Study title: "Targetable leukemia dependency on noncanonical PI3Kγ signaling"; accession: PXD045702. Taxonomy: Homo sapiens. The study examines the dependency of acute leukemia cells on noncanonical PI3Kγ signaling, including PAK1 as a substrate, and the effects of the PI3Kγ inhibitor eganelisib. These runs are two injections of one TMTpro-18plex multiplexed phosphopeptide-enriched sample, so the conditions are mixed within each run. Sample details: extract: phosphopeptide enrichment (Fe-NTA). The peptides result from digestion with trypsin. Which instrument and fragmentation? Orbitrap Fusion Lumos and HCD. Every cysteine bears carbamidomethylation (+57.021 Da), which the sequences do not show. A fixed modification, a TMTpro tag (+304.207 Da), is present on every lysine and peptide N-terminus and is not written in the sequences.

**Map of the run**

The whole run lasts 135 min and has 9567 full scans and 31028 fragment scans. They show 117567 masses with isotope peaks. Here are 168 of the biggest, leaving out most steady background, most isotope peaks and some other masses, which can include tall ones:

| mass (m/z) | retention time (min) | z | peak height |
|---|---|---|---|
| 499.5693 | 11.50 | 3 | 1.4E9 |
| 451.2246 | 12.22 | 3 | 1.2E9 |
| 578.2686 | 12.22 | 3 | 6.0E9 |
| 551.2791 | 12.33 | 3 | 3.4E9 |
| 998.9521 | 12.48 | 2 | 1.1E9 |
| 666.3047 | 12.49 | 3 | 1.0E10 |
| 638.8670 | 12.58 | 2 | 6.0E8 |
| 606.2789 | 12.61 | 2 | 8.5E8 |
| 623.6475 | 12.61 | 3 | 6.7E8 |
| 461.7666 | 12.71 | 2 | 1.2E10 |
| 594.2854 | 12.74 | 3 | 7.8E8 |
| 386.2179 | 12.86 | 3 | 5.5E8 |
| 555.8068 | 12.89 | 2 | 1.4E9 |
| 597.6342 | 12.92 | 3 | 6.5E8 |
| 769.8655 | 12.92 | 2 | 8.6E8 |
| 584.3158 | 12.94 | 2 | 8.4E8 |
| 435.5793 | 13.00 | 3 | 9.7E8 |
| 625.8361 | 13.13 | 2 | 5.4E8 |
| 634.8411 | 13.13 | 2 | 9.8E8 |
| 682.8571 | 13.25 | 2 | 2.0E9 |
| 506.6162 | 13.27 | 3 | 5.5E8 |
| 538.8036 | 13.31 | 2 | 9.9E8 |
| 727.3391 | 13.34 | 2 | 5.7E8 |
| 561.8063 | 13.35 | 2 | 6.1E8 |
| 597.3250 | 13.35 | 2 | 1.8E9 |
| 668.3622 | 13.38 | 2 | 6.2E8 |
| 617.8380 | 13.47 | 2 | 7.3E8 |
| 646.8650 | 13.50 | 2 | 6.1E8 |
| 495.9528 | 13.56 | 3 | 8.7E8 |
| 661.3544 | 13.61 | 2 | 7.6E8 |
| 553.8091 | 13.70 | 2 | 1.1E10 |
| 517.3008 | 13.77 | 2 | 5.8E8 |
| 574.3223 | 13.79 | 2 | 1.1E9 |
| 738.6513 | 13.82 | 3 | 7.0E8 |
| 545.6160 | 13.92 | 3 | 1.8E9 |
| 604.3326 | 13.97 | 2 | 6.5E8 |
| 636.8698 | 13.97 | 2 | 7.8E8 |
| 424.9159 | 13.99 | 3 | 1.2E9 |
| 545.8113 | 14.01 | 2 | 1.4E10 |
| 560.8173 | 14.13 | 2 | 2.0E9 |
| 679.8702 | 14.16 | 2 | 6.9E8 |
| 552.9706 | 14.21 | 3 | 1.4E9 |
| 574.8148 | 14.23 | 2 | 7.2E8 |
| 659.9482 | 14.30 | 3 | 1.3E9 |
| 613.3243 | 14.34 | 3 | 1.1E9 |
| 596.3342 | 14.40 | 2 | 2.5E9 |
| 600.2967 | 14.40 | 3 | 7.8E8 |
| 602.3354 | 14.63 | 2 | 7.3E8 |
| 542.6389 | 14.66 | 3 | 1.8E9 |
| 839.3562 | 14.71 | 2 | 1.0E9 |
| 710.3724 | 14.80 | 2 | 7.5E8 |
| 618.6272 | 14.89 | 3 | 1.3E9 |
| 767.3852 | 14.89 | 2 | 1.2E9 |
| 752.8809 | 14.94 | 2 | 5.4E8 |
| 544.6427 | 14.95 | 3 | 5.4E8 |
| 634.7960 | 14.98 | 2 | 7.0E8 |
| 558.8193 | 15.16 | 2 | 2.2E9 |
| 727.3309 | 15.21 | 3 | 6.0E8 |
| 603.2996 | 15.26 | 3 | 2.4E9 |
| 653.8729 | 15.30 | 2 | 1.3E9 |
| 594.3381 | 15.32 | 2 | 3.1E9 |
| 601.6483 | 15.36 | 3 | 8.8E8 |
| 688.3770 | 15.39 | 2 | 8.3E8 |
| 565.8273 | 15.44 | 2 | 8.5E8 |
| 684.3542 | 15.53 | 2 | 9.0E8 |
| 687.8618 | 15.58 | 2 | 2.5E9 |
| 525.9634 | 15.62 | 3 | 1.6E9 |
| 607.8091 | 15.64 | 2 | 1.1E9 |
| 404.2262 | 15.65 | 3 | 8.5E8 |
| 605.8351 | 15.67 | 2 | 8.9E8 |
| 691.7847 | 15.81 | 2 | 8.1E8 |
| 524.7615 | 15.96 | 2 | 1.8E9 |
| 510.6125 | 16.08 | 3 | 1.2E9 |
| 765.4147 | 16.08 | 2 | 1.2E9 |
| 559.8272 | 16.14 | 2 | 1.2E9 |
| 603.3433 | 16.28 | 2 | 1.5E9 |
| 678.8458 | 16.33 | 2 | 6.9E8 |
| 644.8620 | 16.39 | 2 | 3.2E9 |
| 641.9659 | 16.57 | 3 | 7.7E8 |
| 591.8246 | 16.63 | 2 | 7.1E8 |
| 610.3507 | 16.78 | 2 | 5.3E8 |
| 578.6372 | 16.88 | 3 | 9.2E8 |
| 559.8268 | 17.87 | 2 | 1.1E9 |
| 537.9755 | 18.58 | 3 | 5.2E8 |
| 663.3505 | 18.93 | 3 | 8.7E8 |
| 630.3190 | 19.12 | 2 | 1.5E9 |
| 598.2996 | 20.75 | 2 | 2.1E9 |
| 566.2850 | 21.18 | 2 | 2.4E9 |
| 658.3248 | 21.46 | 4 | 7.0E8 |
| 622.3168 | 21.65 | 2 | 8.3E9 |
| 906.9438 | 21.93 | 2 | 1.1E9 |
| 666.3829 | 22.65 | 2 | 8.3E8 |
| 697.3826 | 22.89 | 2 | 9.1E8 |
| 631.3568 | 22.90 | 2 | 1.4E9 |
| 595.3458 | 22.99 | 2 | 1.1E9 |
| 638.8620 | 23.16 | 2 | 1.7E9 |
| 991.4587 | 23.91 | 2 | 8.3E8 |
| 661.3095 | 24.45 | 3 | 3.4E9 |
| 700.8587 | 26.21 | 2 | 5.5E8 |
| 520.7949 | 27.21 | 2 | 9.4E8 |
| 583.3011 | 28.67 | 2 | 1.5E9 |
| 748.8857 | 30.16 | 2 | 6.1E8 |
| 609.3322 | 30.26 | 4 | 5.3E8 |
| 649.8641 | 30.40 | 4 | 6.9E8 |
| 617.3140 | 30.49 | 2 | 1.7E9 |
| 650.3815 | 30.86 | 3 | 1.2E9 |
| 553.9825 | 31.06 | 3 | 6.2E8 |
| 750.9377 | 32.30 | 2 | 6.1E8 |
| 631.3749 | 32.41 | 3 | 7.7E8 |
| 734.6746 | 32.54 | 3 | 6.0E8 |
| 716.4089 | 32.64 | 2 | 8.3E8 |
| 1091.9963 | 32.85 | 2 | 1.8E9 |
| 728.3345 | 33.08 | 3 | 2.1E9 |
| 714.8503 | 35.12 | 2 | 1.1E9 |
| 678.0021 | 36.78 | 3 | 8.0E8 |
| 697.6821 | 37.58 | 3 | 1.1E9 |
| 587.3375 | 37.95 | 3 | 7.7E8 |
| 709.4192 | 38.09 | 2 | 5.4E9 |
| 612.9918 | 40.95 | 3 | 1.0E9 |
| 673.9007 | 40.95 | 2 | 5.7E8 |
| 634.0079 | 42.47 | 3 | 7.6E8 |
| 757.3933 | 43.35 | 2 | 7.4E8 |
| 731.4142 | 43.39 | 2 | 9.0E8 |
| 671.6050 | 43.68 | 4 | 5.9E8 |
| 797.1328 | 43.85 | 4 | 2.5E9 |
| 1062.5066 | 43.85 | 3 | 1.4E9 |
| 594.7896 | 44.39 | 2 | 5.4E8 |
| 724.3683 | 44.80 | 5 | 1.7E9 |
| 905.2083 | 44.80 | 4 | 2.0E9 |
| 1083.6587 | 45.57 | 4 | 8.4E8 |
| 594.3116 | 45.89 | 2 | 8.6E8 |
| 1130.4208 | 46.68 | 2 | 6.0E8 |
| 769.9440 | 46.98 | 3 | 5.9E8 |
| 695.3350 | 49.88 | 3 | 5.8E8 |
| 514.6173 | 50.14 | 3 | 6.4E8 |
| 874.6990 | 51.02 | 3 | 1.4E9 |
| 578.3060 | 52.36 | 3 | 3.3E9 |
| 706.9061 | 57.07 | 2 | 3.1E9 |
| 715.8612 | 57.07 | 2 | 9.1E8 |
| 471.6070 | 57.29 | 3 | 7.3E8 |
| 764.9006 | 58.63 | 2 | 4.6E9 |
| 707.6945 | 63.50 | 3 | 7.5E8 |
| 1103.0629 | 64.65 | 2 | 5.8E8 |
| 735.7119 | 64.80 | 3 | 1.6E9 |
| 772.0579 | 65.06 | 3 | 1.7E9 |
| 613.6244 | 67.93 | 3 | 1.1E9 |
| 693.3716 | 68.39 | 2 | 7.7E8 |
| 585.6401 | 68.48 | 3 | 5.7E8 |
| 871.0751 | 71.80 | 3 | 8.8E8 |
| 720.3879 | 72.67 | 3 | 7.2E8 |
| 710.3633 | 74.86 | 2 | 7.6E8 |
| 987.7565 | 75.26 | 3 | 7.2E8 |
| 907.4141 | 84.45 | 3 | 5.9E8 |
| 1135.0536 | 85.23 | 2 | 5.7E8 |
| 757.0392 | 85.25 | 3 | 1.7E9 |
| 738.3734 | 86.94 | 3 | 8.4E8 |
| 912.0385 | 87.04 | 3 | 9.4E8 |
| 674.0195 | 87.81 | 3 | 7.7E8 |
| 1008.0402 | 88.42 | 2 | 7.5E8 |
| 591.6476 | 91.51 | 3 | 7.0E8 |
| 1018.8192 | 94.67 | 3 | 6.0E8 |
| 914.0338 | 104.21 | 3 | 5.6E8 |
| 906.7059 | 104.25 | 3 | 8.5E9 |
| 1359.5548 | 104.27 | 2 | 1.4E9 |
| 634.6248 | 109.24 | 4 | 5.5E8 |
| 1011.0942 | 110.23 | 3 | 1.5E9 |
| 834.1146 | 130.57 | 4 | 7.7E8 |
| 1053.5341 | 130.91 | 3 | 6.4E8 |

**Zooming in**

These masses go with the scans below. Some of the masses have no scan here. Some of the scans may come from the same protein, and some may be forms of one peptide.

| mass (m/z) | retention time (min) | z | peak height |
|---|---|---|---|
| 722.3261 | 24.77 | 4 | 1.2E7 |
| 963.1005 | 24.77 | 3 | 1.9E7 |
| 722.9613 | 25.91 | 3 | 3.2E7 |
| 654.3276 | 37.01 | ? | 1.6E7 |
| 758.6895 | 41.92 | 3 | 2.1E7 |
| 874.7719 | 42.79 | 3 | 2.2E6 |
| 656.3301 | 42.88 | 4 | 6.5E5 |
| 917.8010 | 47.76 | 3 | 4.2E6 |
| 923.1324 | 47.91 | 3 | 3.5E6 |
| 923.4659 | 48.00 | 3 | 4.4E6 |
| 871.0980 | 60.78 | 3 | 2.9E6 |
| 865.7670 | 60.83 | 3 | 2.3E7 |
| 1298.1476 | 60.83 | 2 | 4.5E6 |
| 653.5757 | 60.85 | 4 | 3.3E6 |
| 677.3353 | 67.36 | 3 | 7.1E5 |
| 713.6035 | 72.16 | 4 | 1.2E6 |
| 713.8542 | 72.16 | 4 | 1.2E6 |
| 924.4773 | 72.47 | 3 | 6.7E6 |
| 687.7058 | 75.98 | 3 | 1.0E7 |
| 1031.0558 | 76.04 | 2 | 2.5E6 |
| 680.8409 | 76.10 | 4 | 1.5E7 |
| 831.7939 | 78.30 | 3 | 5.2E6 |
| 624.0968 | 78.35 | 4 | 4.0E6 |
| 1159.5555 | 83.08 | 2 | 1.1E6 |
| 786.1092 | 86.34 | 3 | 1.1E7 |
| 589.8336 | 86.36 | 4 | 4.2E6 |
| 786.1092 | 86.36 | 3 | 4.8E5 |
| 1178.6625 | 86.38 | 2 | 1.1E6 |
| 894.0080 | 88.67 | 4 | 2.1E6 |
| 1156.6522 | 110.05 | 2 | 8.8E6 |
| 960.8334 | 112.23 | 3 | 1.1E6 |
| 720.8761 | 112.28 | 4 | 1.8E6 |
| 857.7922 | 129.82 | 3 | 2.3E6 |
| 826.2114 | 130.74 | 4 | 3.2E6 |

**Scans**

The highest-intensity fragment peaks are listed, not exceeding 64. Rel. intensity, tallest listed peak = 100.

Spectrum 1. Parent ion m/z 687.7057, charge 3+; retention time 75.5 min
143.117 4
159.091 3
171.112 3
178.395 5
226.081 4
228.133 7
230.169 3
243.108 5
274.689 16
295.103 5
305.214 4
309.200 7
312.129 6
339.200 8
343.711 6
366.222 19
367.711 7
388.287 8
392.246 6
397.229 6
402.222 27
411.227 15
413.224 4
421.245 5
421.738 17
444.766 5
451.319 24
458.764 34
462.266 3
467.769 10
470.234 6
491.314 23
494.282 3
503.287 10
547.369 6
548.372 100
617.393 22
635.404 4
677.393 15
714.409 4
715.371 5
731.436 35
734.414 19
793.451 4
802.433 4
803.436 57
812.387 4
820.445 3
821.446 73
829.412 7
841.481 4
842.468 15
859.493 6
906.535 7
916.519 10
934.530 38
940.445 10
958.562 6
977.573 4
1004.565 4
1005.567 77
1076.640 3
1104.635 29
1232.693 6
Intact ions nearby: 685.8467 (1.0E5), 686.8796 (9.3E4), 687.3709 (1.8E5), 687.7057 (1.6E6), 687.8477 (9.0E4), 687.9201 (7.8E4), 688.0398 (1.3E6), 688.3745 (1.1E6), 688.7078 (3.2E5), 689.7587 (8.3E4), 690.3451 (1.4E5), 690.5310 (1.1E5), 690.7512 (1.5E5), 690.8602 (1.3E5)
Peak labels:
y1 +K 451.319
y2 +P 548.372
y2^2+ 274.689
y3 +S[Phospho] 715.371
y4 +N 829.412
b1 +S 392.246
b2 +V 491.314
b3 +W 677.393
b4 +G 734.414
b5 +S 821.446
b6 +L 934.530
b7 +A 1005.567
b8 +V 1104.635
b9 +Q 1232.693
y3-H3PO4 617.393
y3-H3PO4^2+ 309.200
y4-H3PO4 731.436
y4-NH3 812.387
y4-H3PO4^2+ 366.222
y5-H3PO4 859.493
y5-NH3 940.445
y5-H2O^2+ 470.234
y6-H3PO4 958.562
b5-H2O 803.436
b6-H2O 916.519
a5 793.451
a6 906.535
a7 977.573
a8 1076.640
internal AV-CO 143.117
internal AV 171.112
internal VQ 228.133
internal QN 243.108
immonium W 159.091
tag ion 305.214
Rank 1: SVWGSLAVQNS[Phospho]PK
P(correct): 0.99

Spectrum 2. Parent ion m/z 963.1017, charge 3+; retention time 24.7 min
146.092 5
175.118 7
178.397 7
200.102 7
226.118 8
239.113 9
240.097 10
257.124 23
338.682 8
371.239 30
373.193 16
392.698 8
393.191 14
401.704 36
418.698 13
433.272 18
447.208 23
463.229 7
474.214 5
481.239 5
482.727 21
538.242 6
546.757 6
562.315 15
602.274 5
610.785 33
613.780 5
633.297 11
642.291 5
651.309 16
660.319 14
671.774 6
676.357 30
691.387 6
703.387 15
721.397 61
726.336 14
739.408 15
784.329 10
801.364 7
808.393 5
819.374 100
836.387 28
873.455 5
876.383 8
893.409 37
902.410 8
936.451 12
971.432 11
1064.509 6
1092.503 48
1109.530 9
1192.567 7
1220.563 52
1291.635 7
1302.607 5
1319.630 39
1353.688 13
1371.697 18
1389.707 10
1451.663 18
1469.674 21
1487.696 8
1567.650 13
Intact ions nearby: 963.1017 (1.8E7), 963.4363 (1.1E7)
Peak labels:
y1 +R 175.118
y3 +PV 371.239
y4 +S[Phospho] 538.242
y7 +PPS 819.374
y12^2+ 671.774
y15 +PAG 1567.650
y15^2+ 784.329
b1 +Q 433.272
b2 +E 562.315
b3 +N 676.357
b4 +C 836.387
b5 +G 893.409
b7 +AQ 1092.503
b8 +Q 1220.563
b9 +V 1319.630
y7-H3PO4 721.397
y7-H2O 801.364
y8-H3PO4 902.410
y15-H3PO4 1469.674
b5-NH3 876.383
b9-NH3 1302.607
a4 808.393
a7 1064.509
a8 1192.567
a9 1291.635
internal AQ 200.102
internal PAG 226.118
internal QQ 257.124
internal PAGPGT 481.239
Rank 1: QENCGAQQVPAGPGTST[Phospho]PPSS[Phospho]PVR selected as M+1
P(correct): 0.85
Alternatives: QENCGAQQVPAGPGTS[Phospho]TPPSS[Phospho]PVR selected as M+1, probability 0.05

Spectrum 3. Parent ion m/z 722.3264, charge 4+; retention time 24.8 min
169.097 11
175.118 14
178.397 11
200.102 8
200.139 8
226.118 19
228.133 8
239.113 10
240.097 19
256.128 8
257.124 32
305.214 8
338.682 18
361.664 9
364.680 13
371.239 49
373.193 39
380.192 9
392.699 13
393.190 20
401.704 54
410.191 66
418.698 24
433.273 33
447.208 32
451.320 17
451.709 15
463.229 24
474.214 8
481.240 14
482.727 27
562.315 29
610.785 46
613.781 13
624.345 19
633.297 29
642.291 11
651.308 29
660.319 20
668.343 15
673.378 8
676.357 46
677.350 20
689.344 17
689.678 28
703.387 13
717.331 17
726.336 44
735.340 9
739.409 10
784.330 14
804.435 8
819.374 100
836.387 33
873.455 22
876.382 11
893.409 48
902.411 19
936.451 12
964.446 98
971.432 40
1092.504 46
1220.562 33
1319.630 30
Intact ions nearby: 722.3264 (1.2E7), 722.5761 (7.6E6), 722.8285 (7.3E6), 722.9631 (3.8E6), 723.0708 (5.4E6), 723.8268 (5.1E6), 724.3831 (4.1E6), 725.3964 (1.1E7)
Peak labels:
y1 +R 175.118
y3 +PV 371.239
y6^2+ +PSS[Phospho] 361.664
y7 +P 819.374
y7^2+ 410.191
y15^2+ 784.330
b1 +Q 433.273
b2 +E 562.315
b3 +N 676.357
b4 +C 836.387
b5 +G 893.409
b6 +A 964.446
b7 +Q 1092.504
b8 +Q 1220.562
b9 +V 1319.630
y6-H3PO4 624.345
y8-H3PO4 902.411
y8-H3PO4^2+ 451.709
y15-H3PO4^2+ 735.340
b5-NH3 876.382
a6 936.451
internal PA 169.097
internal AQ 200.102
internal QV-CO 200.139
internal PAG 226.118
internal QV 228.133
internal PGT 256.128
internal QQ 257.124
internal PAGPG 380.192
internal PAGPGT 481.240
tag ion 305.214
Rank 1: QENCGAQQVPAGPGTST[Phospho]PPSS[Phospho]PVR
P(correct): 0.75
Alternatives: QENCGAQQVPAGPGTST[Phospho]PPS[Phospho]SPVR, probability 0.20

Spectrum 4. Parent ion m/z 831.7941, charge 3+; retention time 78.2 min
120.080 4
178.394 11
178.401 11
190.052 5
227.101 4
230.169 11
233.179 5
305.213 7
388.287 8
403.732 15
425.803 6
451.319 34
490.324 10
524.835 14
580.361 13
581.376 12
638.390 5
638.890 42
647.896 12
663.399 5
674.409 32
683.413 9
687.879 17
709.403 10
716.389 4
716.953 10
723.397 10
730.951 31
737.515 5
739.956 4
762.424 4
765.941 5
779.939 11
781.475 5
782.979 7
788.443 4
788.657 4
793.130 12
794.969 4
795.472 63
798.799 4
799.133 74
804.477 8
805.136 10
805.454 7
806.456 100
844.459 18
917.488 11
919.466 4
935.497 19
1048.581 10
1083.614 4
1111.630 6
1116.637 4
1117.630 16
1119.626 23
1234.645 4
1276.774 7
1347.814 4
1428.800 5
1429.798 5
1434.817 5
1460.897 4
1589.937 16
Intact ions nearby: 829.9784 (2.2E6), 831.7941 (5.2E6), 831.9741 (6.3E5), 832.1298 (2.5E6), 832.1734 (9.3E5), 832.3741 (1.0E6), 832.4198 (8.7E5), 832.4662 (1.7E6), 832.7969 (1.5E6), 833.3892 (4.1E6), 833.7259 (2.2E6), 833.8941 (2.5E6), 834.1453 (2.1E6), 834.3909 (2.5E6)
Peak labels:
y1 +K 451.319
y2 +E 580.361
y3 +E 709.403
y4 +P 806.456
y4^2+ 403.732
y5 +E 935.497
y6 +L 1048.581
y7 +A 1119.626
y8 +D 1234.645
b1 +K 737.515
b2^2+ +L 425.803
b3^2+ +E 490.324
b6^2+ +S[Phospho]LD 687.879
b7^2+ +A 723.397
b8^2+ +L 779.939
b9^2+ +E 844.459
y4-H2O 788.443
y5-H2O 917.488
b4-H3PO4^2+ 524.835
b5-H3PO4^2+ 581.376
b6-H3PO4 1276.774
b6-H3PO4^2+ 638.890
b7-H3PO4 1347.814
b7-H3PO4^2+ 674.409
b8-H3PO4 1460.897
b8-H3PO4^2+ 730.951
b9-H3PO4 1589.937
b9-H3PO4^2+ 795.472
prec-H3PO4^3+ 799.133
internal EP 227.101
tag ion 305.213
Rank 1: KLES[Phospho]LDALEPEEK
P(correct): 0.99

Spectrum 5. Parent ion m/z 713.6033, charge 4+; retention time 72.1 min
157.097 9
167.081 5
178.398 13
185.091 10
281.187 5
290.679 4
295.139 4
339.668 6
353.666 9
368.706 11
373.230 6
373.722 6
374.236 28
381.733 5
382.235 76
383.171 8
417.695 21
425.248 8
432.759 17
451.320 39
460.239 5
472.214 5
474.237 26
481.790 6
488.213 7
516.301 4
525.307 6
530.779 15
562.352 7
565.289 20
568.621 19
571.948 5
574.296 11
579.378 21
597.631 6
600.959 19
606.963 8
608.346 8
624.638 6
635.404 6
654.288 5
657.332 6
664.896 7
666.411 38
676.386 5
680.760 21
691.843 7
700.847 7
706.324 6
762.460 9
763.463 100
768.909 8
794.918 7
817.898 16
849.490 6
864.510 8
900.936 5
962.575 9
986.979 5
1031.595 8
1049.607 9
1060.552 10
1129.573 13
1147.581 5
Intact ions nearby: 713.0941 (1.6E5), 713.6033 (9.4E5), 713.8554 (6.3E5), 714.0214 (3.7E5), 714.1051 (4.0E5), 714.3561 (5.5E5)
Peak labels:
y1 +K 451.320
y2 +Q 579.378
y3 +S 666.411
y4 +P 763.463
y4^2+ 382.235
y5 +T 864.510
y5^2+ 432.759
b1 +S[Phospho] 472.214
b3 +PH 706.324
b3^2+ 353.666
b4^2+ +Q 417.695
b5^2+ +L 474.237
b6 +L 1060.552
b6^2+ 530.779
b7 +S 1147.581
b7^2+ 574.296
y2-NH3 562.352
y4-H2O^2+ 373.230
y4-NH3^2+ 373.722
b3-H3PO4 608.346
b4-H3PO4^2+ 368.706
b5-H3PO4 849.490
b5-H3PO4^2+ 425.248
b6-H3PO4 962.575
b6-H3PO4^2+ 481.790
b7-H3PO4 1049.607
b7-H2O 1129.573
b7-H3PO4^2+ 525.307
b7-H2O^2+ 565.289
b9-H3PO4^2+ 657.332
b10-H3PO4^2+ 700.847
b12-H3PO4^2+ 817.898
internal SP-CO 157.097
internal SP-H2O 167.081
internal SP 185.091
Rank 1: S[Phospho]PHQLLSPS[Phospho]SFSPSATPSQK
P(correct): 0.75
Alternatives: S[Phospho]PHQLLSPSS[Phospho]FSPSATPSQK, probability 0.10; S[Phospho]PHQLLS[Phospho]PSSFSPSATPSQK, probability 0.05; S[Phospho]PHQLLSPSSFS[Phospho]PSATPSQK, probability 0.05

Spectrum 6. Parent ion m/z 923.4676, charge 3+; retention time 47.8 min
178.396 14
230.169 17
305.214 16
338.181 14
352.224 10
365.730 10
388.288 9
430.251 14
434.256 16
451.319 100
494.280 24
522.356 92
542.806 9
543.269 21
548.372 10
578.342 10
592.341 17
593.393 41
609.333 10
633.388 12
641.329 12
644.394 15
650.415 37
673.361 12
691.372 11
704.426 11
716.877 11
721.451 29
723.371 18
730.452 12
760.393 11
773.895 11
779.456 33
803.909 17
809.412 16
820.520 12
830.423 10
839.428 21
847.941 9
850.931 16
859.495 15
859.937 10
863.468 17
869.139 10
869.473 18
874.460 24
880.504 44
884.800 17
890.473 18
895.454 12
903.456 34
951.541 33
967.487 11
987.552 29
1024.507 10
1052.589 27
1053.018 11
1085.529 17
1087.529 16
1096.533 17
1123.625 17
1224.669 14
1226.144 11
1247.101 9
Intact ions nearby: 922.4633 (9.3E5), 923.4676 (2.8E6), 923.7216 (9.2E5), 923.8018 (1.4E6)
Peak labels:
y1 +K 451.319
y2 +A 522.356
y3 +Q 650.415
y4 +E 779.456
y5 +T 880.504
y6 +A 951.541
y7 +T 1052.589
y8 +A 1123.625
y9 +T 1224.669
b6 1085.529
b6^2+ 543.269
b8^2+ +PV 641.329
y3-NH3 633.388
b4-H3PO4 730.452
b4-H3PO4^2+ 365.730
b5-H3PO4 859.495
b5-H3PO4^2+ 430.251
b6-H3PO4 987.552
b6-H3PO4^2+ 494.280
b7-H3PO4^2+ 542.806
b8-H3PO4^2+ 592.341
b10-H3PO4^2+ 723.371
b11-H3PO4^2+ 773.895
b12-H3PO4^2+ 809.412
b13-H3PO4^2+ 859.937
b14-H3PO4^2+ 895.454
prec-H3PO4^3+ 890.473
tag ion 305.214
Rank 1: RSLS[Phospho]EQPVM[Oxidation]DTATATEQAK selected as M+1
P(correct): 0.75
Alternatives: RS[Phospho]LSEQPVM[Oxidation]DTATATEQAK selected as M+1, probability 0.25

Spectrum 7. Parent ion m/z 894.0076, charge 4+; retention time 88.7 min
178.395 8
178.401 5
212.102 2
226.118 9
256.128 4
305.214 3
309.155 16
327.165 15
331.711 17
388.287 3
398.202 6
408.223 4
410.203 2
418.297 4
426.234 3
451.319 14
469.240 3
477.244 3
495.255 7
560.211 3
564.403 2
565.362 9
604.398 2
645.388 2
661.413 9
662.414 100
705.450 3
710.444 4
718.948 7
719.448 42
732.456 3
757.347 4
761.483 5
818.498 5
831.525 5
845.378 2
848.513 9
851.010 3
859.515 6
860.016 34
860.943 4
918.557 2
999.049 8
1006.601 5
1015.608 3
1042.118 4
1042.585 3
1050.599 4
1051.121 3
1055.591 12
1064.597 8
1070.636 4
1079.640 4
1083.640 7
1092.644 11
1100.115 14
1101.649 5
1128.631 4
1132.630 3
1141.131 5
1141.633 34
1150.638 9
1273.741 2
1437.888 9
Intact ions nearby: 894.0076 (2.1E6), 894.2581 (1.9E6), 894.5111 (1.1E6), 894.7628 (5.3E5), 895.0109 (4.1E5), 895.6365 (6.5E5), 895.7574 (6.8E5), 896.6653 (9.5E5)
Peak labels:
y1 +K 451.319
y2 +N 565.362
y3 +P 662.414
y3^2+ 331.711
y4 +V 761.483
y5 +S 848.513
y9 1273.741
b1 +L 418.297
b3 +SV 604.398
b4 +G 661.413
b5 +A 732.456
b6 +V 831.525
b7 +S 918.557
b9 +SK 1437.888
b9^2+ 719.448
b11^2+ +PT 818.498
b15^2+ 1064.597
b16^2+ +A 1100.115
b17^2+ +T 1150.638
y3-NH3 645.388
b9-H2O^2+ 710.444
b12-H3PO4^2+ 860.016
b14-H2O^2+ 999.049
b15-H3PO4^2+ 1015.608
b15-H2O^2+ 1055.591
b16-H3PO4^2+ 1051.121
b17-H3PO4^2+ 1101.649
b17-H2O^2+ 1141.633
internal PN 212.102
internal PQ 226.118
internal TPQ-H2O 309.155
internal TPQ 327.165
internal ATPQ 398.202
internal PQTV 426.234
tag ion 305.214
Rank 1: LSVGAVSSKPTT[Phospho]PTIATPQTVSVPNK
P(correct): 0.90

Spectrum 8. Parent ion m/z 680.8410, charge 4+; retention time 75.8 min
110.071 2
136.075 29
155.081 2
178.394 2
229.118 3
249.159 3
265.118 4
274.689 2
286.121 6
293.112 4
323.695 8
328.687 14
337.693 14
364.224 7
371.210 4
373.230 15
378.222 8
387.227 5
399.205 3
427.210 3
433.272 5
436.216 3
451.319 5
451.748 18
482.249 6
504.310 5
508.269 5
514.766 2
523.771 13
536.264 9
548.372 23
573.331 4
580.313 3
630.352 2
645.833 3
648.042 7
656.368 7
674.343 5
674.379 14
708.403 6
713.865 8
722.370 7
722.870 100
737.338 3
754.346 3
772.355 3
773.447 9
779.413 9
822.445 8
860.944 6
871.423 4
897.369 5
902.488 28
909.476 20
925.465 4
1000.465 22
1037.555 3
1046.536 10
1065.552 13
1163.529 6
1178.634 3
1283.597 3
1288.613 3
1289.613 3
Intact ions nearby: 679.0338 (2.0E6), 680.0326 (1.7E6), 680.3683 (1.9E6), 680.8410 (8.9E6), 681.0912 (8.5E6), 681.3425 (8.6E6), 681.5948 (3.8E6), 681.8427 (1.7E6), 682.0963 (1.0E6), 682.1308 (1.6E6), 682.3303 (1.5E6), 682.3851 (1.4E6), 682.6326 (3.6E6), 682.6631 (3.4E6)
Peak labels:
y1 +K 451.319
y2 +P 548.372
y2^2+ 274.689
y3 +C 708.403
y4 +N 822.445
y5 +S 909.476
y6 +H 1046.536
y6^2+ 523.771
y7^2+ +L 580.313
y8^2+ +M 645.833
y9^2+ +G 674.343
y10^2+ +P 722.870
y10^3+ 482.249
y11^2+ +L 779.413
y12^2+ +Y 860.944
y13^2+ +E 925.465
b1 +Q 433.272
b2 +A 504.310
b4 +S[Phospho]T 772.355
b5 +V 871.423
b6 +E 1000.465
b7 +Y 1163.529
y6-H2O^2+ 514.766
y10-H2O^2+ 713.865
b3-H3PO4 573.331
b4-H3PO4 674.379
b4-H2O 754.346
b5-H3PO4 773.447
b6-H3PO4 902.488
b7-H3PO4 1065.552
b8-H3PO4 1178.634
internal PG 155.081
internal VE 229.118
internal EY-CO 265.118
internal PGM 286.121
internal EY 293.112
internal LPGM 399.205
internal PGMLH 536.264
immonium H 110.071
immonium Y 136.075
Rank 1: QAS[Phospho]TVEYLPGMLHSNCPK
P(correct): 0.95

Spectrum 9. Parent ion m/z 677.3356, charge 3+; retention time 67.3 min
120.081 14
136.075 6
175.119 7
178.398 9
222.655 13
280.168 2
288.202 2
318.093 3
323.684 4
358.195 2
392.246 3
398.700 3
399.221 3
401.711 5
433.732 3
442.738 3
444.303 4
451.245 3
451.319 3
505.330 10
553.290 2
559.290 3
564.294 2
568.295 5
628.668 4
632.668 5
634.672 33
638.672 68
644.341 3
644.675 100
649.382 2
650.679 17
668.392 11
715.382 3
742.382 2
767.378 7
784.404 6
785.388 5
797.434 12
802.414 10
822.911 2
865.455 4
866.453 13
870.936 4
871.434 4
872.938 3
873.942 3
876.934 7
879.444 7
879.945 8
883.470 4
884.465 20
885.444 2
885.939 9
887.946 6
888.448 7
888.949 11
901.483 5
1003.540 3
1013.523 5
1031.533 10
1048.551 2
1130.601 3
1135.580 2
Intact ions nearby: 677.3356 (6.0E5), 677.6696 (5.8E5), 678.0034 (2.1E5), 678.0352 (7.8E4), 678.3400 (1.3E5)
Peak labels:
y1 +R 175.119
y2 +L 288.202
y3 +R 444.303
y3^2+ 222.655
y4^2+ +D 280.168
y5^2+ +S 323.684
b1 +S 392.246
b2 +L 505.330
b3 +Y 668.392
b4 +E 797.434
b5 +S 884.465
b6 +F 1031.533
b7 +V 1130.601
y6-H3PO4 715.382
y6-H3PO4^2+ 358.195
y7-H3PO4 802.414
y7-H3PO4^2+ 401.711
y8-H3PO4 901.483
y8-H3PO4^2+ 451.245
y9-H3PO4 1048.551
y10-H3PO4 1135.580
y10-H3PO4^2+ 568.295
b5-H2O 866.453
b6-H2O 1013.523
b12-H3PO4^2+ 822.911
a6 1003.540
prec-H3PO4^3+ 644.675
immonium F 120.081
immonium Y 136.075
Rank 1: SLYESFVSS[Phospho]SDRLR
P(correct): 0.80
Alternatives: SLYESFVSSS[Phospho]DRLR, probability 0.10; SLYESFVS[Phospho]SSDRLR, probability 0.05

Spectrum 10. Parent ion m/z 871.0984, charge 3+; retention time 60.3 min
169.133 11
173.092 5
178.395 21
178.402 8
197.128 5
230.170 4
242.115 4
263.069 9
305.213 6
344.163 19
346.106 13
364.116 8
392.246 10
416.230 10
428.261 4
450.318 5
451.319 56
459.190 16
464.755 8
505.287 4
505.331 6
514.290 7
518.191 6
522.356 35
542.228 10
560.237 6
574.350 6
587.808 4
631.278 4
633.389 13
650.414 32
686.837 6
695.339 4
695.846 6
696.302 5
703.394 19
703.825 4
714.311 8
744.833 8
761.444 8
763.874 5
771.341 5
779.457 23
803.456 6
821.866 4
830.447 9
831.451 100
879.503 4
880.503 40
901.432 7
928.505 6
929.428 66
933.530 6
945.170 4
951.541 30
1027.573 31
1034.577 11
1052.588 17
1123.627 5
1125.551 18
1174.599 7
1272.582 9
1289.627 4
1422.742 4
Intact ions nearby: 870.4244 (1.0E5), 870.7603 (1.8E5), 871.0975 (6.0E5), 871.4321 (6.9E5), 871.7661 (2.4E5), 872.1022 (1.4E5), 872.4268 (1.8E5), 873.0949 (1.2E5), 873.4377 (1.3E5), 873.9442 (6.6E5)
Peak labels:
y1 +K 451.319
y2 +A 522.356
y3 +Q 650.414
y4 +E 779.457
y5 +T 880.503
y6 +A 951.541
y7 +T 1052.588
y8 +A 1123.627
b1 +S 392.246
b2 +L 505.331
b5 +S[Phospho]EQ 929.428
b7 +PV 1125.551
b8 +M[Oxidation] 1272.582
y3-NH3 633.389
y4-H2O 761.444
y6-H2O 933.530
y7-H2O 1034.577
y11-CH4SO 1422.742
b3-H3PO4 574.350
b4-H3PO4 703.394
b5-H3PO4 831.451
b6-H3PO4 928.505
b7-H3PO4 1027.573
b8-H3PO4 1174.599
b9-H3PO4 1289.627
a5 901.432
internal PV-CO 169.133
internal TA 173.092
internal PV 197.128
internal M[Oxidation]D 263.069
internal PVM[Oxidation] 344.163
internal M[Oxidation]DT-H2O 346.106
internal M[Oxidation]DT 364.116
internal PVM[Oxidation]D 459.190
internal PVM[Oxidation]DT 560.237
internal PVM[Oxidation]DTA 631.278
tag ion 305.213
Rank 1: SLS[Phospho]EQPVM[Oxidation]DTATATEQAK
P(correct): 0.99

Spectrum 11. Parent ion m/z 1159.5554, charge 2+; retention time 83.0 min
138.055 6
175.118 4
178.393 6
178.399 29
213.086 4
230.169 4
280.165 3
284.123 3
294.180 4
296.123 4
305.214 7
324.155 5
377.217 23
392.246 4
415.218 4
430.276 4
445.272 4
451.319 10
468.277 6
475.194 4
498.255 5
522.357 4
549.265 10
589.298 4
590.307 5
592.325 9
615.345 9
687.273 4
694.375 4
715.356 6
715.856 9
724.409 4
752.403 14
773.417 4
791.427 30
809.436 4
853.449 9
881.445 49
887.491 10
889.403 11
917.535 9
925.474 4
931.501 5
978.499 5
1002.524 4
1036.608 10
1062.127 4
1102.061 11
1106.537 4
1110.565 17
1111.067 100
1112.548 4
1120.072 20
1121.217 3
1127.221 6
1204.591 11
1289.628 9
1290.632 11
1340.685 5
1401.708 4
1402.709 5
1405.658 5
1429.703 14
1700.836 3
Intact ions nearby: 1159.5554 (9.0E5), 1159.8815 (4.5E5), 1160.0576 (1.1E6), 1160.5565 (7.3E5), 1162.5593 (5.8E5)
Peak labels:
y1 +R 175.118
y4 +AAI 430.276
y8 887.491
y9 +D 1002.524
y12 +ASE 1289.628
b1 +S 392.246
b3-H3PO4 590.307
b6-H3PO4 931.501
prec-H3PO4^2+ 1110.565
tag ion 305.214
y12 13C 1290.632
Rank 1: SES[Phospho]LIDASEDSQLEAAIR
P(correct): 0.75
Alternatives: S[Phospho]ESLIDASEDSQLEAAIR, probability 0.10

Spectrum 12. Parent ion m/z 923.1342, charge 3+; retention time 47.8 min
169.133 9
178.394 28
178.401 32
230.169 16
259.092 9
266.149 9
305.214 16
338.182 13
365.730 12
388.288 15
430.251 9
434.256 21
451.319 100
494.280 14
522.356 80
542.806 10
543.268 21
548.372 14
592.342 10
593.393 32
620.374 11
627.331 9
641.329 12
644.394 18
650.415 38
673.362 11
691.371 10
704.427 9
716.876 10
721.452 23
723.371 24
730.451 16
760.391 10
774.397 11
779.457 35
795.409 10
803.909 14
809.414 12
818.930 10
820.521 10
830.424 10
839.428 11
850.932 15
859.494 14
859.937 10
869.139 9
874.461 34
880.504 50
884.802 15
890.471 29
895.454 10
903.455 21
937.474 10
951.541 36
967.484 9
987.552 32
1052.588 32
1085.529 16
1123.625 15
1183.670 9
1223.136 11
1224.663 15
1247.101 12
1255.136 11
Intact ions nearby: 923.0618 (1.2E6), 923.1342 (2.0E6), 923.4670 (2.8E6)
Against scan 10, the neutral mass is about 156.11 Da heavier. Recurring here: scan 10's y1, y2, y3, y4, y5, y6, y7 and y8. Shifted by that mass: that scan's b5 to 1085.529 (b6 here).
Peak labels:
y1 +K 451.319
y2 +A 522.356
y3 +Q 650.415
y4 +E 779.457
y5 +T 880.504
y6 +A 951.541
y7 +T 1052.588
y8 +A 1123.625
y9 +T 1224.663
b6 1085.529
b6^2+ 543.268
b8^2+ +PV 641.329
b4-H3PO4 730.451
b4-H3PO4^2+ 365.730
b5-H3PO4 859.494
b5-H3PO4^2+ 430.251
b6-H3PO4 987.552
b6-H3PO4^2+ 494.280
b7-H3PO4^2+ 542.806
b8-H3PO4 1183.670
b8-H3PO4^2+ 592.342
b10-H3PO4^2+ 723.371
b12-H3PO4^2+ 809.414
b13-H3PO4^2+ 859.937
b14-H3PO4^2+ 895.454
prec-H3PO4^3+ 890.471
tag ion 305.214
Rank 1: RSLS[Phospho]EQPVM[Oxidation]DTATATEQAK
P(correct): 0.75
Alternatives: RS[Phospho]LSEQPVM[Oxidation]DTATATEQAK, probability 0.25

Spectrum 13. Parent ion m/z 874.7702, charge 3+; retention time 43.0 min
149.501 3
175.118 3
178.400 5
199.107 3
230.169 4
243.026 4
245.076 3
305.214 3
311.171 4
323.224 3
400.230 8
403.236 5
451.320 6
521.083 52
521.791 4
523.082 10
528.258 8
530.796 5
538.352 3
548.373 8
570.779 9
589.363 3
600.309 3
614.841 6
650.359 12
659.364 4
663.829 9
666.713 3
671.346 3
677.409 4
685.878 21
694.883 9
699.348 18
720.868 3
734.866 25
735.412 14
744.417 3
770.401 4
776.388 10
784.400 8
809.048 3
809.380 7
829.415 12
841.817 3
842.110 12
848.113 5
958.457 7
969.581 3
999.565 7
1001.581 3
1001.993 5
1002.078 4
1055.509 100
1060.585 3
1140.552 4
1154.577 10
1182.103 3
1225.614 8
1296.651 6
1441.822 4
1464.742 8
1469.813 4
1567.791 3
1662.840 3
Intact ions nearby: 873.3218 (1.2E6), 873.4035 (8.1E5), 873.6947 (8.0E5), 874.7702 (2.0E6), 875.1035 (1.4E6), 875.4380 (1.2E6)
Peak labels:
y1 +R 175.118
y4 +GAP 400.230
y6 +AE 600.309
y7 +A 671.346
y9 +GT 829.415
y10 +E 958.457
y11 +P 1055.509
y11^2+ 528.258
y12 +V 1154.577
y13 +A 1225.614
y14 +A 1296.651
y16 +PA 1464.742
y18 +PT 1662.840
b9^2+ 663.829
b10^2+ +A 699.348
b11^2+ +A 734.866
b12 +V 1567.791
b12^2+ 784.400
b20^2+ 1140.552
b3-H3PO4 677.409
b4-H3PO4^2+ 403.236
b7-H3PO4 1060.585
b7-H3PO4^2+ 530.796
b7-H2O^2+ 570.779
b9-H3PO4^2+ 614.841
b10-H3PO4^2+ 650.359
b11-H3PO4^2+ 685.878
b12-H3PO4 1469.813
b12-H3PO4^2+ 735.412
prec-H3PO4^3+ 842.110
internal PT 199.107
internal PAAA 311.171
tag ion 305.214
Rank 1: RFS[Phospho]QGPTPAAAVPEGTAAEGAPR
P(correct): 0.95

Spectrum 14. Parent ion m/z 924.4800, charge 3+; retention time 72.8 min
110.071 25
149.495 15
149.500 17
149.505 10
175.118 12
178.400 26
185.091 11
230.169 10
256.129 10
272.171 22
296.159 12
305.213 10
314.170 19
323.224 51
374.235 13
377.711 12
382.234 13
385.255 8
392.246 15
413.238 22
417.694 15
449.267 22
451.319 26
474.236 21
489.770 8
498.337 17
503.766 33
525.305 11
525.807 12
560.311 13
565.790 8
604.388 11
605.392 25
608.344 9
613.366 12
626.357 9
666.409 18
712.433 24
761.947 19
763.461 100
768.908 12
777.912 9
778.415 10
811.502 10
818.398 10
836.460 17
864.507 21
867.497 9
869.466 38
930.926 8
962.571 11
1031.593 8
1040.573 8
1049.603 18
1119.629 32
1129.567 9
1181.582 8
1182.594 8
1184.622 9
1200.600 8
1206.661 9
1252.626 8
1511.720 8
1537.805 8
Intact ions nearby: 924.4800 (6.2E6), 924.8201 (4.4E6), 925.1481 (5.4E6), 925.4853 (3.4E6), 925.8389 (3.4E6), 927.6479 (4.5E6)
Peak labels:
y1 +K 451.319
y3 +SQ 666.409
y4 +P 763.461
y4^2+ 382.234
y5 +T 864.507
y8 +PSA 1119.629
y9 +S 1206.661
b1 +S 392.246
b3 +PH 626.357
b4^2+ +Q 377.711
b5 +L 867.497
y19-H2O^2+ 1181.582
b3-H2O 608.344
b6-H2O 962.571
b7-H3PO4 1049.603
b7-H2O 1129.567
b7-H3PO4^2+ 525.305
b12-H3PO4^2+ 777.912
internal PSA 256.129
immonium H 110.071
tag ion 305.213
b7-H3PO4^2+ 13C 525.807
b12-H3PO4^2+ 13C 778.415
Rank 1: SPHQLLS[Phospho]PSSFSPSATPSQK
P(correct): 0.98

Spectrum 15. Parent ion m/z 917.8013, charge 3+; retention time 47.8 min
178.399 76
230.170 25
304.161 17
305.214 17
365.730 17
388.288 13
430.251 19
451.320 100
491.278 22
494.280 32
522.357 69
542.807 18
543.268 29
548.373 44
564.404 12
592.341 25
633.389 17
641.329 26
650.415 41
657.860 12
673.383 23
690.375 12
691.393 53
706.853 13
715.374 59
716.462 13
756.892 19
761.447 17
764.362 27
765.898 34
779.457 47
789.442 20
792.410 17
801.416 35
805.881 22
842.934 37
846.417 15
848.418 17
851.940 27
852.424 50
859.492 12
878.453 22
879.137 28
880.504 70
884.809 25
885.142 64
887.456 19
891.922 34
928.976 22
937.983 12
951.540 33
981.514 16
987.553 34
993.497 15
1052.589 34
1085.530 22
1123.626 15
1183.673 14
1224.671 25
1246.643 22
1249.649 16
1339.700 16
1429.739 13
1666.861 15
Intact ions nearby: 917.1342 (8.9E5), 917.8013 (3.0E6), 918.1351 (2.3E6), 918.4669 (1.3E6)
Relative to scan 10, the neutral mass is about 140.11 Da heavier. The peaks in common include that scan's y1, y2, y3, y4, y5, y6, y7 and y8.
Peak labels:
y1 +K 451.320
y2 +A 522.357
y3 +Q 650.415
y4 +E 779.457
y5 +T 880.504
y6 +A 951.540
y7 +T 1052.589
y8 +A 1123.626
y9 +T 1224.671
y10 +D 1339.700
y13 +PVM 1666.861
b6 1085.530
b6^2+ 543.268
b8^2+ +PV 641.329
b9^2+ +M 706.853
b10^2+ +D 764.362
y3-NH3 633.389
y4-H2O 761.447
b4-H3PO4^2+ 365.730
b5-H3PO4 859.492
b5-H3PO4^2+ 430.251
b6-H3PO4 987.553
b6-H3PO4^2+ 494.280
b7-H3PO4^2+ 542.807
b8-H3PO4 1183.673
b8-H3PO4^2+ 592.341
b9-H3PO4^2+ 657.860
b10-H3PO4 1429.739
b10-H3PO4^2+ 715.374
b11-H3PO4^2+ 765.898
b11-H2O^2+ 805.881
b12-H3PO4^2+ 801.416
b13-H3PO4^2+ 851.940
b13-H2O^2+ 891.922
b14-H3PO4^2+ 887.456
b15-H3PO4^2+ 937.983
prec-H3PO4^3+ 885.142
tag ion 305.214
Rank 1: RSLS[Phospho]EQPVMDTATATEQAK
P(correct): 0.80
Alternatives: RS[Phospho]LSEQPVMDTATATEQAK, probability 0.20

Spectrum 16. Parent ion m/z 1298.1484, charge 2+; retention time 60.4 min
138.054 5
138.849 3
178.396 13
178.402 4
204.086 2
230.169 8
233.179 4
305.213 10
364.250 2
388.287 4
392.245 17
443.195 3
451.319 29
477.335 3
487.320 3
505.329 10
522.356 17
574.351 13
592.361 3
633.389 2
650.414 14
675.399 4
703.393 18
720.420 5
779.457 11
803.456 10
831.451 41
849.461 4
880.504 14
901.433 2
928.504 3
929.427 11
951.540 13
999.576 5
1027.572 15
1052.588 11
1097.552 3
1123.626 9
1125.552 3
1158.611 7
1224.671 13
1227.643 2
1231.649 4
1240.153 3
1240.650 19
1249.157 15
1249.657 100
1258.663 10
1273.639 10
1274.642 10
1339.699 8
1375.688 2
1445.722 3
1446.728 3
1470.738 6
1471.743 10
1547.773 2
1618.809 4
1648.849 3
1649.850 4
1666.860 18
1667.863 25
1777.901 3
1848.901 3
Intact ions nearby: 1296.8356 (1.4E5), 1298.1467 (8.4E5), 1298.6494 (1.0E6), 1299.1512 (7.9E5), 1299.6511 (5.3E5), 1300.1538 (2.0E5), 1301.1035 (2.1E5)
Against scan 10, this peptide measures about 15.99 Da lighter. Shared peaks include scan 10's y1, y2, y3, y4, y5, y6, y7 and y8.
Peak labels:
y1 +K 451.319
y2 +A 522.356
y3 +Q 650.414
y4 +E 779.457
y5 +T 880.504
y6 +A 951.540
y7 +T 1052.588
y8 +A 1123.626
y9 +T 1224.671
y10 +D 1339.699
y11 +M 1470.738
y13 +PV 1666.860
b1 +S 392.245
b2 +L 505.329
b5 +S[Phospho]EQ 929.427
b7 +PV 1125.552
y3-NH3 633.389
y13-H2O 1648.849
y14-NH3 1777.901
b2-H2O 487.320
b3-H3PO4 574.351
b4-H3PO4 703.393
b5-H3PO4 831.451
b6-H3PO4 928.504
b7-H3PO4 1027.572
b8-H3PO4 1158.611
b9-H3PO4 1273.639
b11-H3PO4 1445.722
a1 364.250
a2 477.335
a5 901.433
a7 1097.552
prec-H3PO4^2+ 1249.157
internal PVMD 443.195
tag ion 305.213
b9-H3PO4 13C 1274.642
b11-H3PO4 13C 1446.728
y11 13C 1471.743
y13-H2O 13C 1649.850
y13 13C 1667.863
Rank 1: SLS[Phospho]EQPVMDTATATEQAK
P(correct): 0.99

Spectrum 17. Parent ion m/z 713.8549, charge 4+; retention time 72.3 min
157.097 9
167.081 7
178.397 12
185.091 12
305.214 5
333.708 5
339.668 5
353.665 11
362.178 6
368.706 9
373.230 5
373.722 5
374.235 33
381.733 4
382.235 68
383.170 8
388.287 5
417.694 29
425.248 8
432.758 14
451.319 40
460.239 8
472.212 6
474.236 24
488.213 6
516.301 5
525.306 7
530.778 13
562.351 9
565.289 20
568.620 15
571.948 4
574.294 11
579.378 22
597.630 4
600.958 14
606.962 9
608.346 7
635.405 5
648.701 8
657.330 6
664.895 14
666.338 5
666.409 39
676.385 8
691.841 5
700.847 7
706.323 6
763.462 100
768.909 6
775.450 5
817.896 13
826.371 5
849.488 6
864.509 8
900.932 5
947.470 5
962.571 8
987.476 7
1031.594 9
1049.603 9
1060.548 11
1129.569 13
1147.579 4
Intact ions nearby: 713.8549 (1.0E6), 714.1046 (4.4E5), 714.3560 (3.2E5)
Peak labels:
y1 +K 451.319
y2 +Q 579.378
y3 +S 666.409
y3^2+ 333.708
y4 +P 763.462
y4^2+ 382.235
y5 +T 864.509
y5^2+ 432.758
b1 +S[Phospho] 472.212
b3 +PH 706.323
b3^2+ 353.665
b4^2+ +Q 417.694
b5 +L 947.470
b5^2+ 474.236
b6 +L 1060.548
b6^2+ 530.778
b7 +S 1147.579
b7^2+ 574.294
y2-NH3 562.351
y4-H2O^2+ 373.230
y4-NH3^2+ 373.722
b3-H3PO4 608.346
b4-H3PO4^2+ 368.706
b5-H3PO4 849.488
b5-H3PO4^2+ 425.248
b6-H3PO4 962.571
b7-H3PO4 1049.603
b7-H2O 1129.569
b7-H3PO4^2+ 525.306
b7-H2O^2+ 565.289
b9-H3PO4^2+ 657.330
b10-H3PO4^2+ 700.847
b12-H3PO4^2+ 817.896
internal SP-CO 157.097
internal SP-H2O 167.081
internal SP 185.091
tag ion 305.214
Rank 1: S[Phospho]PHQLLSPS[Phospho]SFSPSATPSQK selected as M+1
P(correct): 0.45
Alternatives: S[Phospho]PHQLLSPSS[Phospho]FSPSATPSQK selected as M+1, probability 0.25; S[Phospho]PHQLLSPSSFS[Phospho]PSATPSQK selected as M+1, probability 0.20; S[Phospho]PHQLLS[Phospho]PSSFSPSATPSQK selected as M+1, probability 0.05

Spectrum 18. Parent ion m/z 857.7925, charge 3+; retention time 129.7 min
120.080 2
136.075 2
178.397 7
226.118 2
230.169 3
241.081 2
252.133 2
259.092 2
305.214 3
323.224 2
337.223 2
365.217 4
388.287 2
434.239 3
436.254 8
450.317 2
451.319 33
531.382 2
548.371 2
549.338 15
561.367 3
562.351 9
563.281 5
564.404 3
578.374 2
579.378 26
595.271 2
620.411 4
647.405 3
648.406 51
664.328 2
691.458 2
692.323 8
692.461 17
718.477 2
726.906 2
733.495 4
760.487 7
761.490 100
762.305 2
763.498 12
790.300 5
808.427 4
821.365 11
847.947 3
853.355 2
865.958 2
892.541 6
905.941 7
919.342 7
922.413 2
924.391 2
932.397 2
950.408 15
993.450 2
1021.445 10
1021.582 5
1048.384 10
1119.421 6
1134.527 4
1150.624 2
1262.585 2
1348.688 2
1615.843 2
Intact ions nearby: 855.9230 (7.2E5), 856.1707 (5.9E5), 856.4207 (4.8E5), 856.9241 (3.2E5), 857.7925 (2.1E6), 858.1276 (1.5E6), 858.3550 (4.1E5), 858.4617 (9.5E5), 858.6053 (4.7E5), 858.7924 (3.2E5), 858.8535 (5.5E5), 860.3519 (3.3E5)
Peak labels:
y1 +K 451.319
y2 +Q 579.378
y3 +L 692.461
y4 +A 763.498
y5 +E 892.541
y6 +E 1021.582
y7 +E 1150.624
y13^2+ 905.941
b1 +M 436.254
b2 +L 549.338
b3 +V 648.406
b4 +I 761.490
y2-H2O 561.367
y2-NH3 562.351
y9-H3PO4 1348.688
y12-H3PO4 1615.843
y12-H3PO4^2+ 808.427
a3 620.411
a4 733.495
internal EE-H2O 241.081
internal PPG 252.133
internal EE 259.092
internal IPPG 365.217
tag ion 305.214
Rank 1: MLVIPPGLS[Phospho]EEEEALQK
P(correct): 0.99

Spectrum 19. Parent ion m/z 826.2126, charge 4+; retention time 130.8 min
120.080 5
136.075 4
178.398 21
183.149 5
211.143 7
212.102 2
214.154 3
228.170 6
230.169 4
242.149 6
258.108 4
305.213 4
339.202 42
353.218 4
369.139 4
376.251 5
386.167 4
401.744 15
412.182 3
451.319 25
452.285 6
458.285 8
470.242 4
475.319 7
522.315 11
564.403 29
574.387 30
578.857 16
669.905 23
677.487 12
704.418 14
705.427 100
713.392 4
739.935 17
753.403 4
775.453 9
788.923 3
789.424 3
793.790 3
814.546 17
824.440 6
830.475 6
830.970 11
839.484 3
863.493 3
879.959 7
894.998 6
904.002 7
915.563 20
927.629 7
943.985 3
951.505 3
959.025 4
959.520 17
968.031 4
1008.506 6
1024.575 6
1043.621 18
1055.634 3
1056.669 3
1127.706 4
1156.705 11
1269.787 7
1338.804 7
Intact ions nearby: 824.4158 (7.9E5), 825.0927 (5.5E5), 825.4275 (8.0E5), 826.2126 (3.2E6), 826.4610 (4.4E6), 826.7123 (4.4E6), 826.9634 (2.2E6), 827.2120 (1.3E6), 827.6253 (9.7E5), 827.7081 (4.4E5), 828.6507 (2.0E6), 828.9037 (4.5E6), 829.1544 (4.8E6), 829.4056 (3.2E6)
Peak labels:
y1 +K 451.319
y2 +L 564.403
y3 +I 677.487
y4 +H 814.546
y5 +I 927.629
y6 +E 1056.669
y7 +A 1127.706
y9 +PN 1338.804
y9^2+ 669.905
y10^2+ +S[Phospho] 753.403
y11^2+ +A 788.923
y12^2+ +A 824.440
b1 +A 376.251
b2 +V 475.319
b3 +V 574.387
b4 +M 705.427
b6 +PL 915.563
b7 +Q 1043.621
b8 +L 1156.705
b9 +I 1269.787
y10-H3PO4^2+ 704.418
y11-H3PO4^2+ 739.935
y12-H3PO4^2+ 775.453
y13-H3PO4^2+ 839.484
y13-NH3^2+ 879.959
y14-H3PO4^2+ 904.002
y14-H2O^2+ 943.985
y15-H3PO4^2+ 968.031
y15-NH3^2+ 1008.506
y16-H3PO4^2+ 1024.575
internal PL-CO 183.149
internal PL 211.143
internal PN 212.102
internal LQ-CO 214.154
internal LQ 242.149
internal QE 258.108
internal PLQ 339.202
internal QEQ 386.167
internal PNAE 412.182
internal PLQL 452.285
internal MPLQ 470.242
tag ion 305.213
y11^2+ 13C 789.424
Rank 1: AVVMPLQLIQEQAAS[Phospho]PNAEIHILK
P(correct): 0.99

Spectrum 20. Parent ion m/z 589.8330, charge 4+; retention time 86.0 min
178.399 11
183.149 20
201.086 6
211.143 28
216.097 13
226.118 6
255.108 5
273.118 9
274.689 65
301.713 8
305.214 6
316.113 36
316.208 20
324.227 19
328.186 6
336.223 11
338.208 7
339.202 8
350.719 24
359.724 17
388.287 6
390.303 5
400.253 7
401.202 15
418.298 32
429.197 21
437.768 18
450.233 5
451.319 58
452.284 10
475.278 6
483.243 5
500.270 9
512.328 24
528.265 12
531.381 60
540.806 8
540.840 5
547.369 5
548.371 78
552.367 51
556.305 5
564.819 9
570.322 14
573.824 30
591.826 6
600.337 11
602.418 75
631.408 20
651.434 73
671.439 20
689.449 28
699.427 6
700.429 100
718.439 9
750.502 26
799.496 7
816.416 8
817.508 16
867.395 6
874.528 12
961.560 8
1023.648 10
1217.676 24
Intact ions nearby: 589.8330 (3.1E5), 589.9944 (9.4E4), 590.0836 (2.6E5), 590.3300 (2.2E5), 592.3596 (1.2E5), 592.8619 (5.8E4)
Peak labels:
y1 +K 451.319
y2 +P 548.371
y2^2+ 274.689
y4 +ST[Phospho] 816.416
y7^2+ +PLL 570.322
b1 +L 418.298
b2 +L 531.381
b3 +A 602.418
b4 +S 689.449
b5 +Q 817.508
b6 +G 874.528
b7 +S 961.560
b10 +QGA 1217.676
y3-H3PO4 631.408
y3-H3PO4^2+ 316.208
y4-H3PO4 718.439
y4-H3PO4^2+ 359.724
b4-H2O 671.439
b5-H2O 799.496
a1 390.303
internal PL-CO 183.149
internal PL 211.143
internal SQ 216.097
internal GAP 226.118
internal SQG-H2O 255.108
internal SQG 273.118
internal PLL 324.227
internal GAPL 339.202
tag ion 305.214
Rank 1: LLASQGSQGAPLLST[Phospho]PK
P(correct): 0.98

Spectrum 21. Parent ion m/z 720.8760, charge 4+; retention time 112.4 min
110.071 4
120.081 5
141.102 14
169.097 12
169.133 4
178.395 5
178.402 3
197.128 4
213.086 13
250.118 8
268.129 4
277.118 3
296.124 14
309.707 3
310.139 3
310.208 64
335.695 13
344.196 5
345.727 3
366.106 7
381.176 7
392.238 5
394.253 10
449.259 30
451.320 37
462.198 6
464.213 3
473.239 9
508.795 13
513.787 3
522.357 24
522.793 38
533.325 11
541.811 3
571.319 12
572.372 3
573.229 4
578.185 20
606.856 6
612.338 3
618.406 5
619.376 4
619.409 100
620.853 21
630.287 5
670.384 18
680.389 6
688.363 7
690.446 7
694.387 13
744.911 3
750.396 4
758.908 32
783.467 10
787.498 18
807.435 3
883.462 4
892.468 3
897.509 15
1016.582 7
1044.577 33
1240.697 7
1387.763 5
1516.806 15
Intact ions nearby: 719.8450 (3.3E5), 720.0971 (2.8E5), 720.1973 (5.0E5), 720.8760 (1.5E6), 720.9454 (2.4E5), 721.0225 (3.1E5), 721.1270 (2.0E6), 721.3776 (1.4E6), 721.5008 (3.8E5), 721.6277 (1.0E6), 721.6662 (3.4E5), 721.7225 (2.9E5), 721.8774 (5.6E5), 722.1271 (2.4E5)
Peak labels:
y1 +K 451.320
y2 +A 522.357
y3 +P 619.409
y3^2+ 310.208
y4 +A 690.446
y4^2+ 345.727
y5 +P 787.498
y5^2+ 394.253
b2 +LD 533.325
b3 +H 670.384
b3^2+ 335.695
b4 +I 783.467
b4^2+ 392.238
b5 +N 897.509
b5^2+ 449.259
b6 +F 1044.577
b6^2+ 522.793
b7^2+ +P 571.319
b8 +V 1240.697
b8^2+ 620.853
b9 +F 1387.763
b9^2+ 694.387
b10 +E 1516.806
b10^2+ 758.908
b11^2+ +P 807.435
y8-H3PO4^2+ 541.811
b6-H2O^2+ 513.787
b8-NH3^2+ 612.338
b10-NH3^2+ 750.396
b13-H3PO4^2+ 892.468
a6 1016.582
internal PA-CO 141.102
internal PA 169.097
internal PV-CO 169.133
internal PV 197.128
internal PD 213.086
internal FE 277.118
internal PDP 310.139
internal FPV 344.196
internal PST[Phospho] 366.106
internal PDPA 381.176
internal PVFE 473.239
internal PST[Phospho]PD 578.185
immonium H 110.071
immonium F 120.081
Rank 1: LDHINFPVFEPST[Phospho]PDPAPAK
P(correct): 0.90
Alternatives: LDHINFPVFEPS[Phospho]TPDPAPAK, probability 0.05

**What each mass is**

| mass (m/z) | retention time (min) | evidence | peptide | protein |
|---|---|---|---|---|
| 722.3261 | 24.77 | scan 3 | QENCGAQQVPAGPGTST[Phospho]PPSS[Phospho]PVR (site uncertain) | DUS3L |
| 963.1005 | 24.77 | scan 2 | QENCGAQQVPAGPGTST[Phospho]PPSS[Phospho]PVR selected as M+1 (site uncertain) | DUS3L |
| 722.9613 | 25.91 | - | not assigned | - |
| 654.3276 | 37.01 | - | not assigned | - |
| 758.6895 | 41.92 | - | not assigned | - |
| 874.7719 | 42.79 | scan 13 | RFS[Phospho]QGPTPAAAVPEGTAAEGAPR | DUS3L |
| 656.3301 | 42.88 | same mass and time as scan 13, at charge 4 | RFS[Phospho]QGPTPAAAVPEGTAAEGAPR | DUS3L |
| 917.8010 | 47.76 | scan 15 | RSLS[Phospho]EQPVMDTATATEQAK (site uncertain) | NELFE |
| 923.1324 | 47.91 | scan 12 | RSLS[Phospho]EQPVM[Oxidation]DTATATEQAK (site uncertain) | NELFE |
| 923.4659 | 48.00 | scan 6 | RSLS[Phospho]EQPVM[Oxidation]DTATATEQAK selected as M+1 (site uncertain) | NELFE |
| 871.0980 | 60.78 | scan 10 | SLS[Phospho]EQPVM[Oxidation]DTATATEQAK | NELFE |
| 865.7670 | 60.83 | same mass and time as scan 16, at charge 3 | SLS[Phospho]EQPVMDTATATEQAK | NELFE |
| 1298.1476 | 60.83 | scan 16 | SLS[Phospho]EQPVMDTATATEQAK | NELFE |
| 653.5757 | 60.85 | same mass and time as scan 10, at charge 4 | SLS[Phospho]EQPVM[Oxidation]DTATATEQAK | NELFE |
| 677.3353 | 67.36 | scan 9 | SLYESFVSS[Phospho]SDRLR (site uncertain) | NELFE |
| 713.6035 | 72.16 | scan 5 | S[Phospho]PHQLLSPS[Phospho]SFSPSATPSQK (site uncertain) | POLA2 |
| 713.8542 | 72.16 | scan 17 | S[Phospho]PHQLLSPS[Phospho]SFSPSATPSQK selected as M+1 (site uncertain) | POLA2 |
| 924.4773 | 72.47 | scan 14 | SPHQLLS[Phospho]PSSFSPSATPSQK | POLA2 |
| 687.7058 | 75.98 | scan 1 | SVWGSLAVQNS[Phospho]PK | NELFE |
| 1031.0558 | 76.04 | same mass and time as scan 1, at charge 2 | SVWGSLAVQNS[Phospho]PK | NELFE |
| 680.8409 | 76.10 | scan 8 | QAS[Phospho]TVEYLPGMLHSNCPK | SMG8 |
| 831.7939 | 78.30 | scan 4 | KLES[Phospho]LDALEPEEK | KIF22 |
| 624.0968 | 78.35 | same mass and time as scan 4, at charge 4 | KLES[Phospho]LDALEPEEK | KIF22 |
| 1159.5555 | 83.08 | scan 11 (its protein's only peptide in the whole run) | SES[Phospho]LIDASEDSQLEAAIR (site uncertain) | UBXN7 (rests on one peptide) |
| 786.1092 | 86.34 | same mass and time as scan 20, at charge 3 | LLASQGSQGAPLLST[Phospho]PK | KIF22 |
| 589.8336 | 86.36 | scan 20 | LLASQGSQGAPLLST[Phospho]PK | KIF22 |
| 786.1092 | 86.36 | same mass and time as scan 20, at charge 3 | LLASQGSQGAPLLST[Phospho]PK | KIF22 |
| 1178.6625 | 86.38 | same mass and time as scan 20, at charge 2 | LLASQGSQGAPLLST[Phospho]PK | KIF22 |
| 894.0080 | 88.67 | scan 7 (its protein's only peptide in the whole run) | LSVGAVSSKPTT[Phospho]PTIATPQTVSVPNK | TAF9B (rests on one peptide) |
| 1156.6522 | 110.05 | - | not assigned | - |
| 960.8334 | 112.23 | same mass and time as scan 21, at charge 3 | LDHINFPVFEPST[Phospho]PDPAPAK (site uncertain) | SMG8 |
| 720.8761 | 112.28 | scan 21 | LDHINFPVFEPST[Phospho]PDPAPAK (site uncertain) | SMG8 |
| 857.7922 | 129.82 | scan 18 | MLVIPPGLS[Phospho]EEEEALQK | NELFE |
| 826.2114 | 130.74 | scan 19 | AVVMPLQLIQEQAAS[Phospho]PNAEIHILK | KIF22 |

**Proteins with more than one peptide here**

- Scans 1, 6, 9, 10, 12, 15, 16 and 18: 5 peptides of Negative elongation factor E (NELFE, P18615). These scans cover residues 1-17, 48-66, 131-144 and 343-355 of its 380 residues.
- Scans 2, 3 and 13: 2 peptides of tRNA-dihydrouridine(47) synthase [NAD(P)(+)]-like (DUS3L, Q96G46). These scans cover residues 234-280 of its 650 residues.
- Scans 4, 19 and 20: 3 peptides of Kinesin-like protein KIF22 (KIF22, Q14807). These scans cover residues 449-465, 529-552 and 559-571 of its 665 residues.
- Scans 8 and 21: 2 peptides of Nonsense-mediated mRNA decay factor SMG8 (SMG8, Q8ND04). These scans cover residues 645-664 and 740-757 of its 991 residues.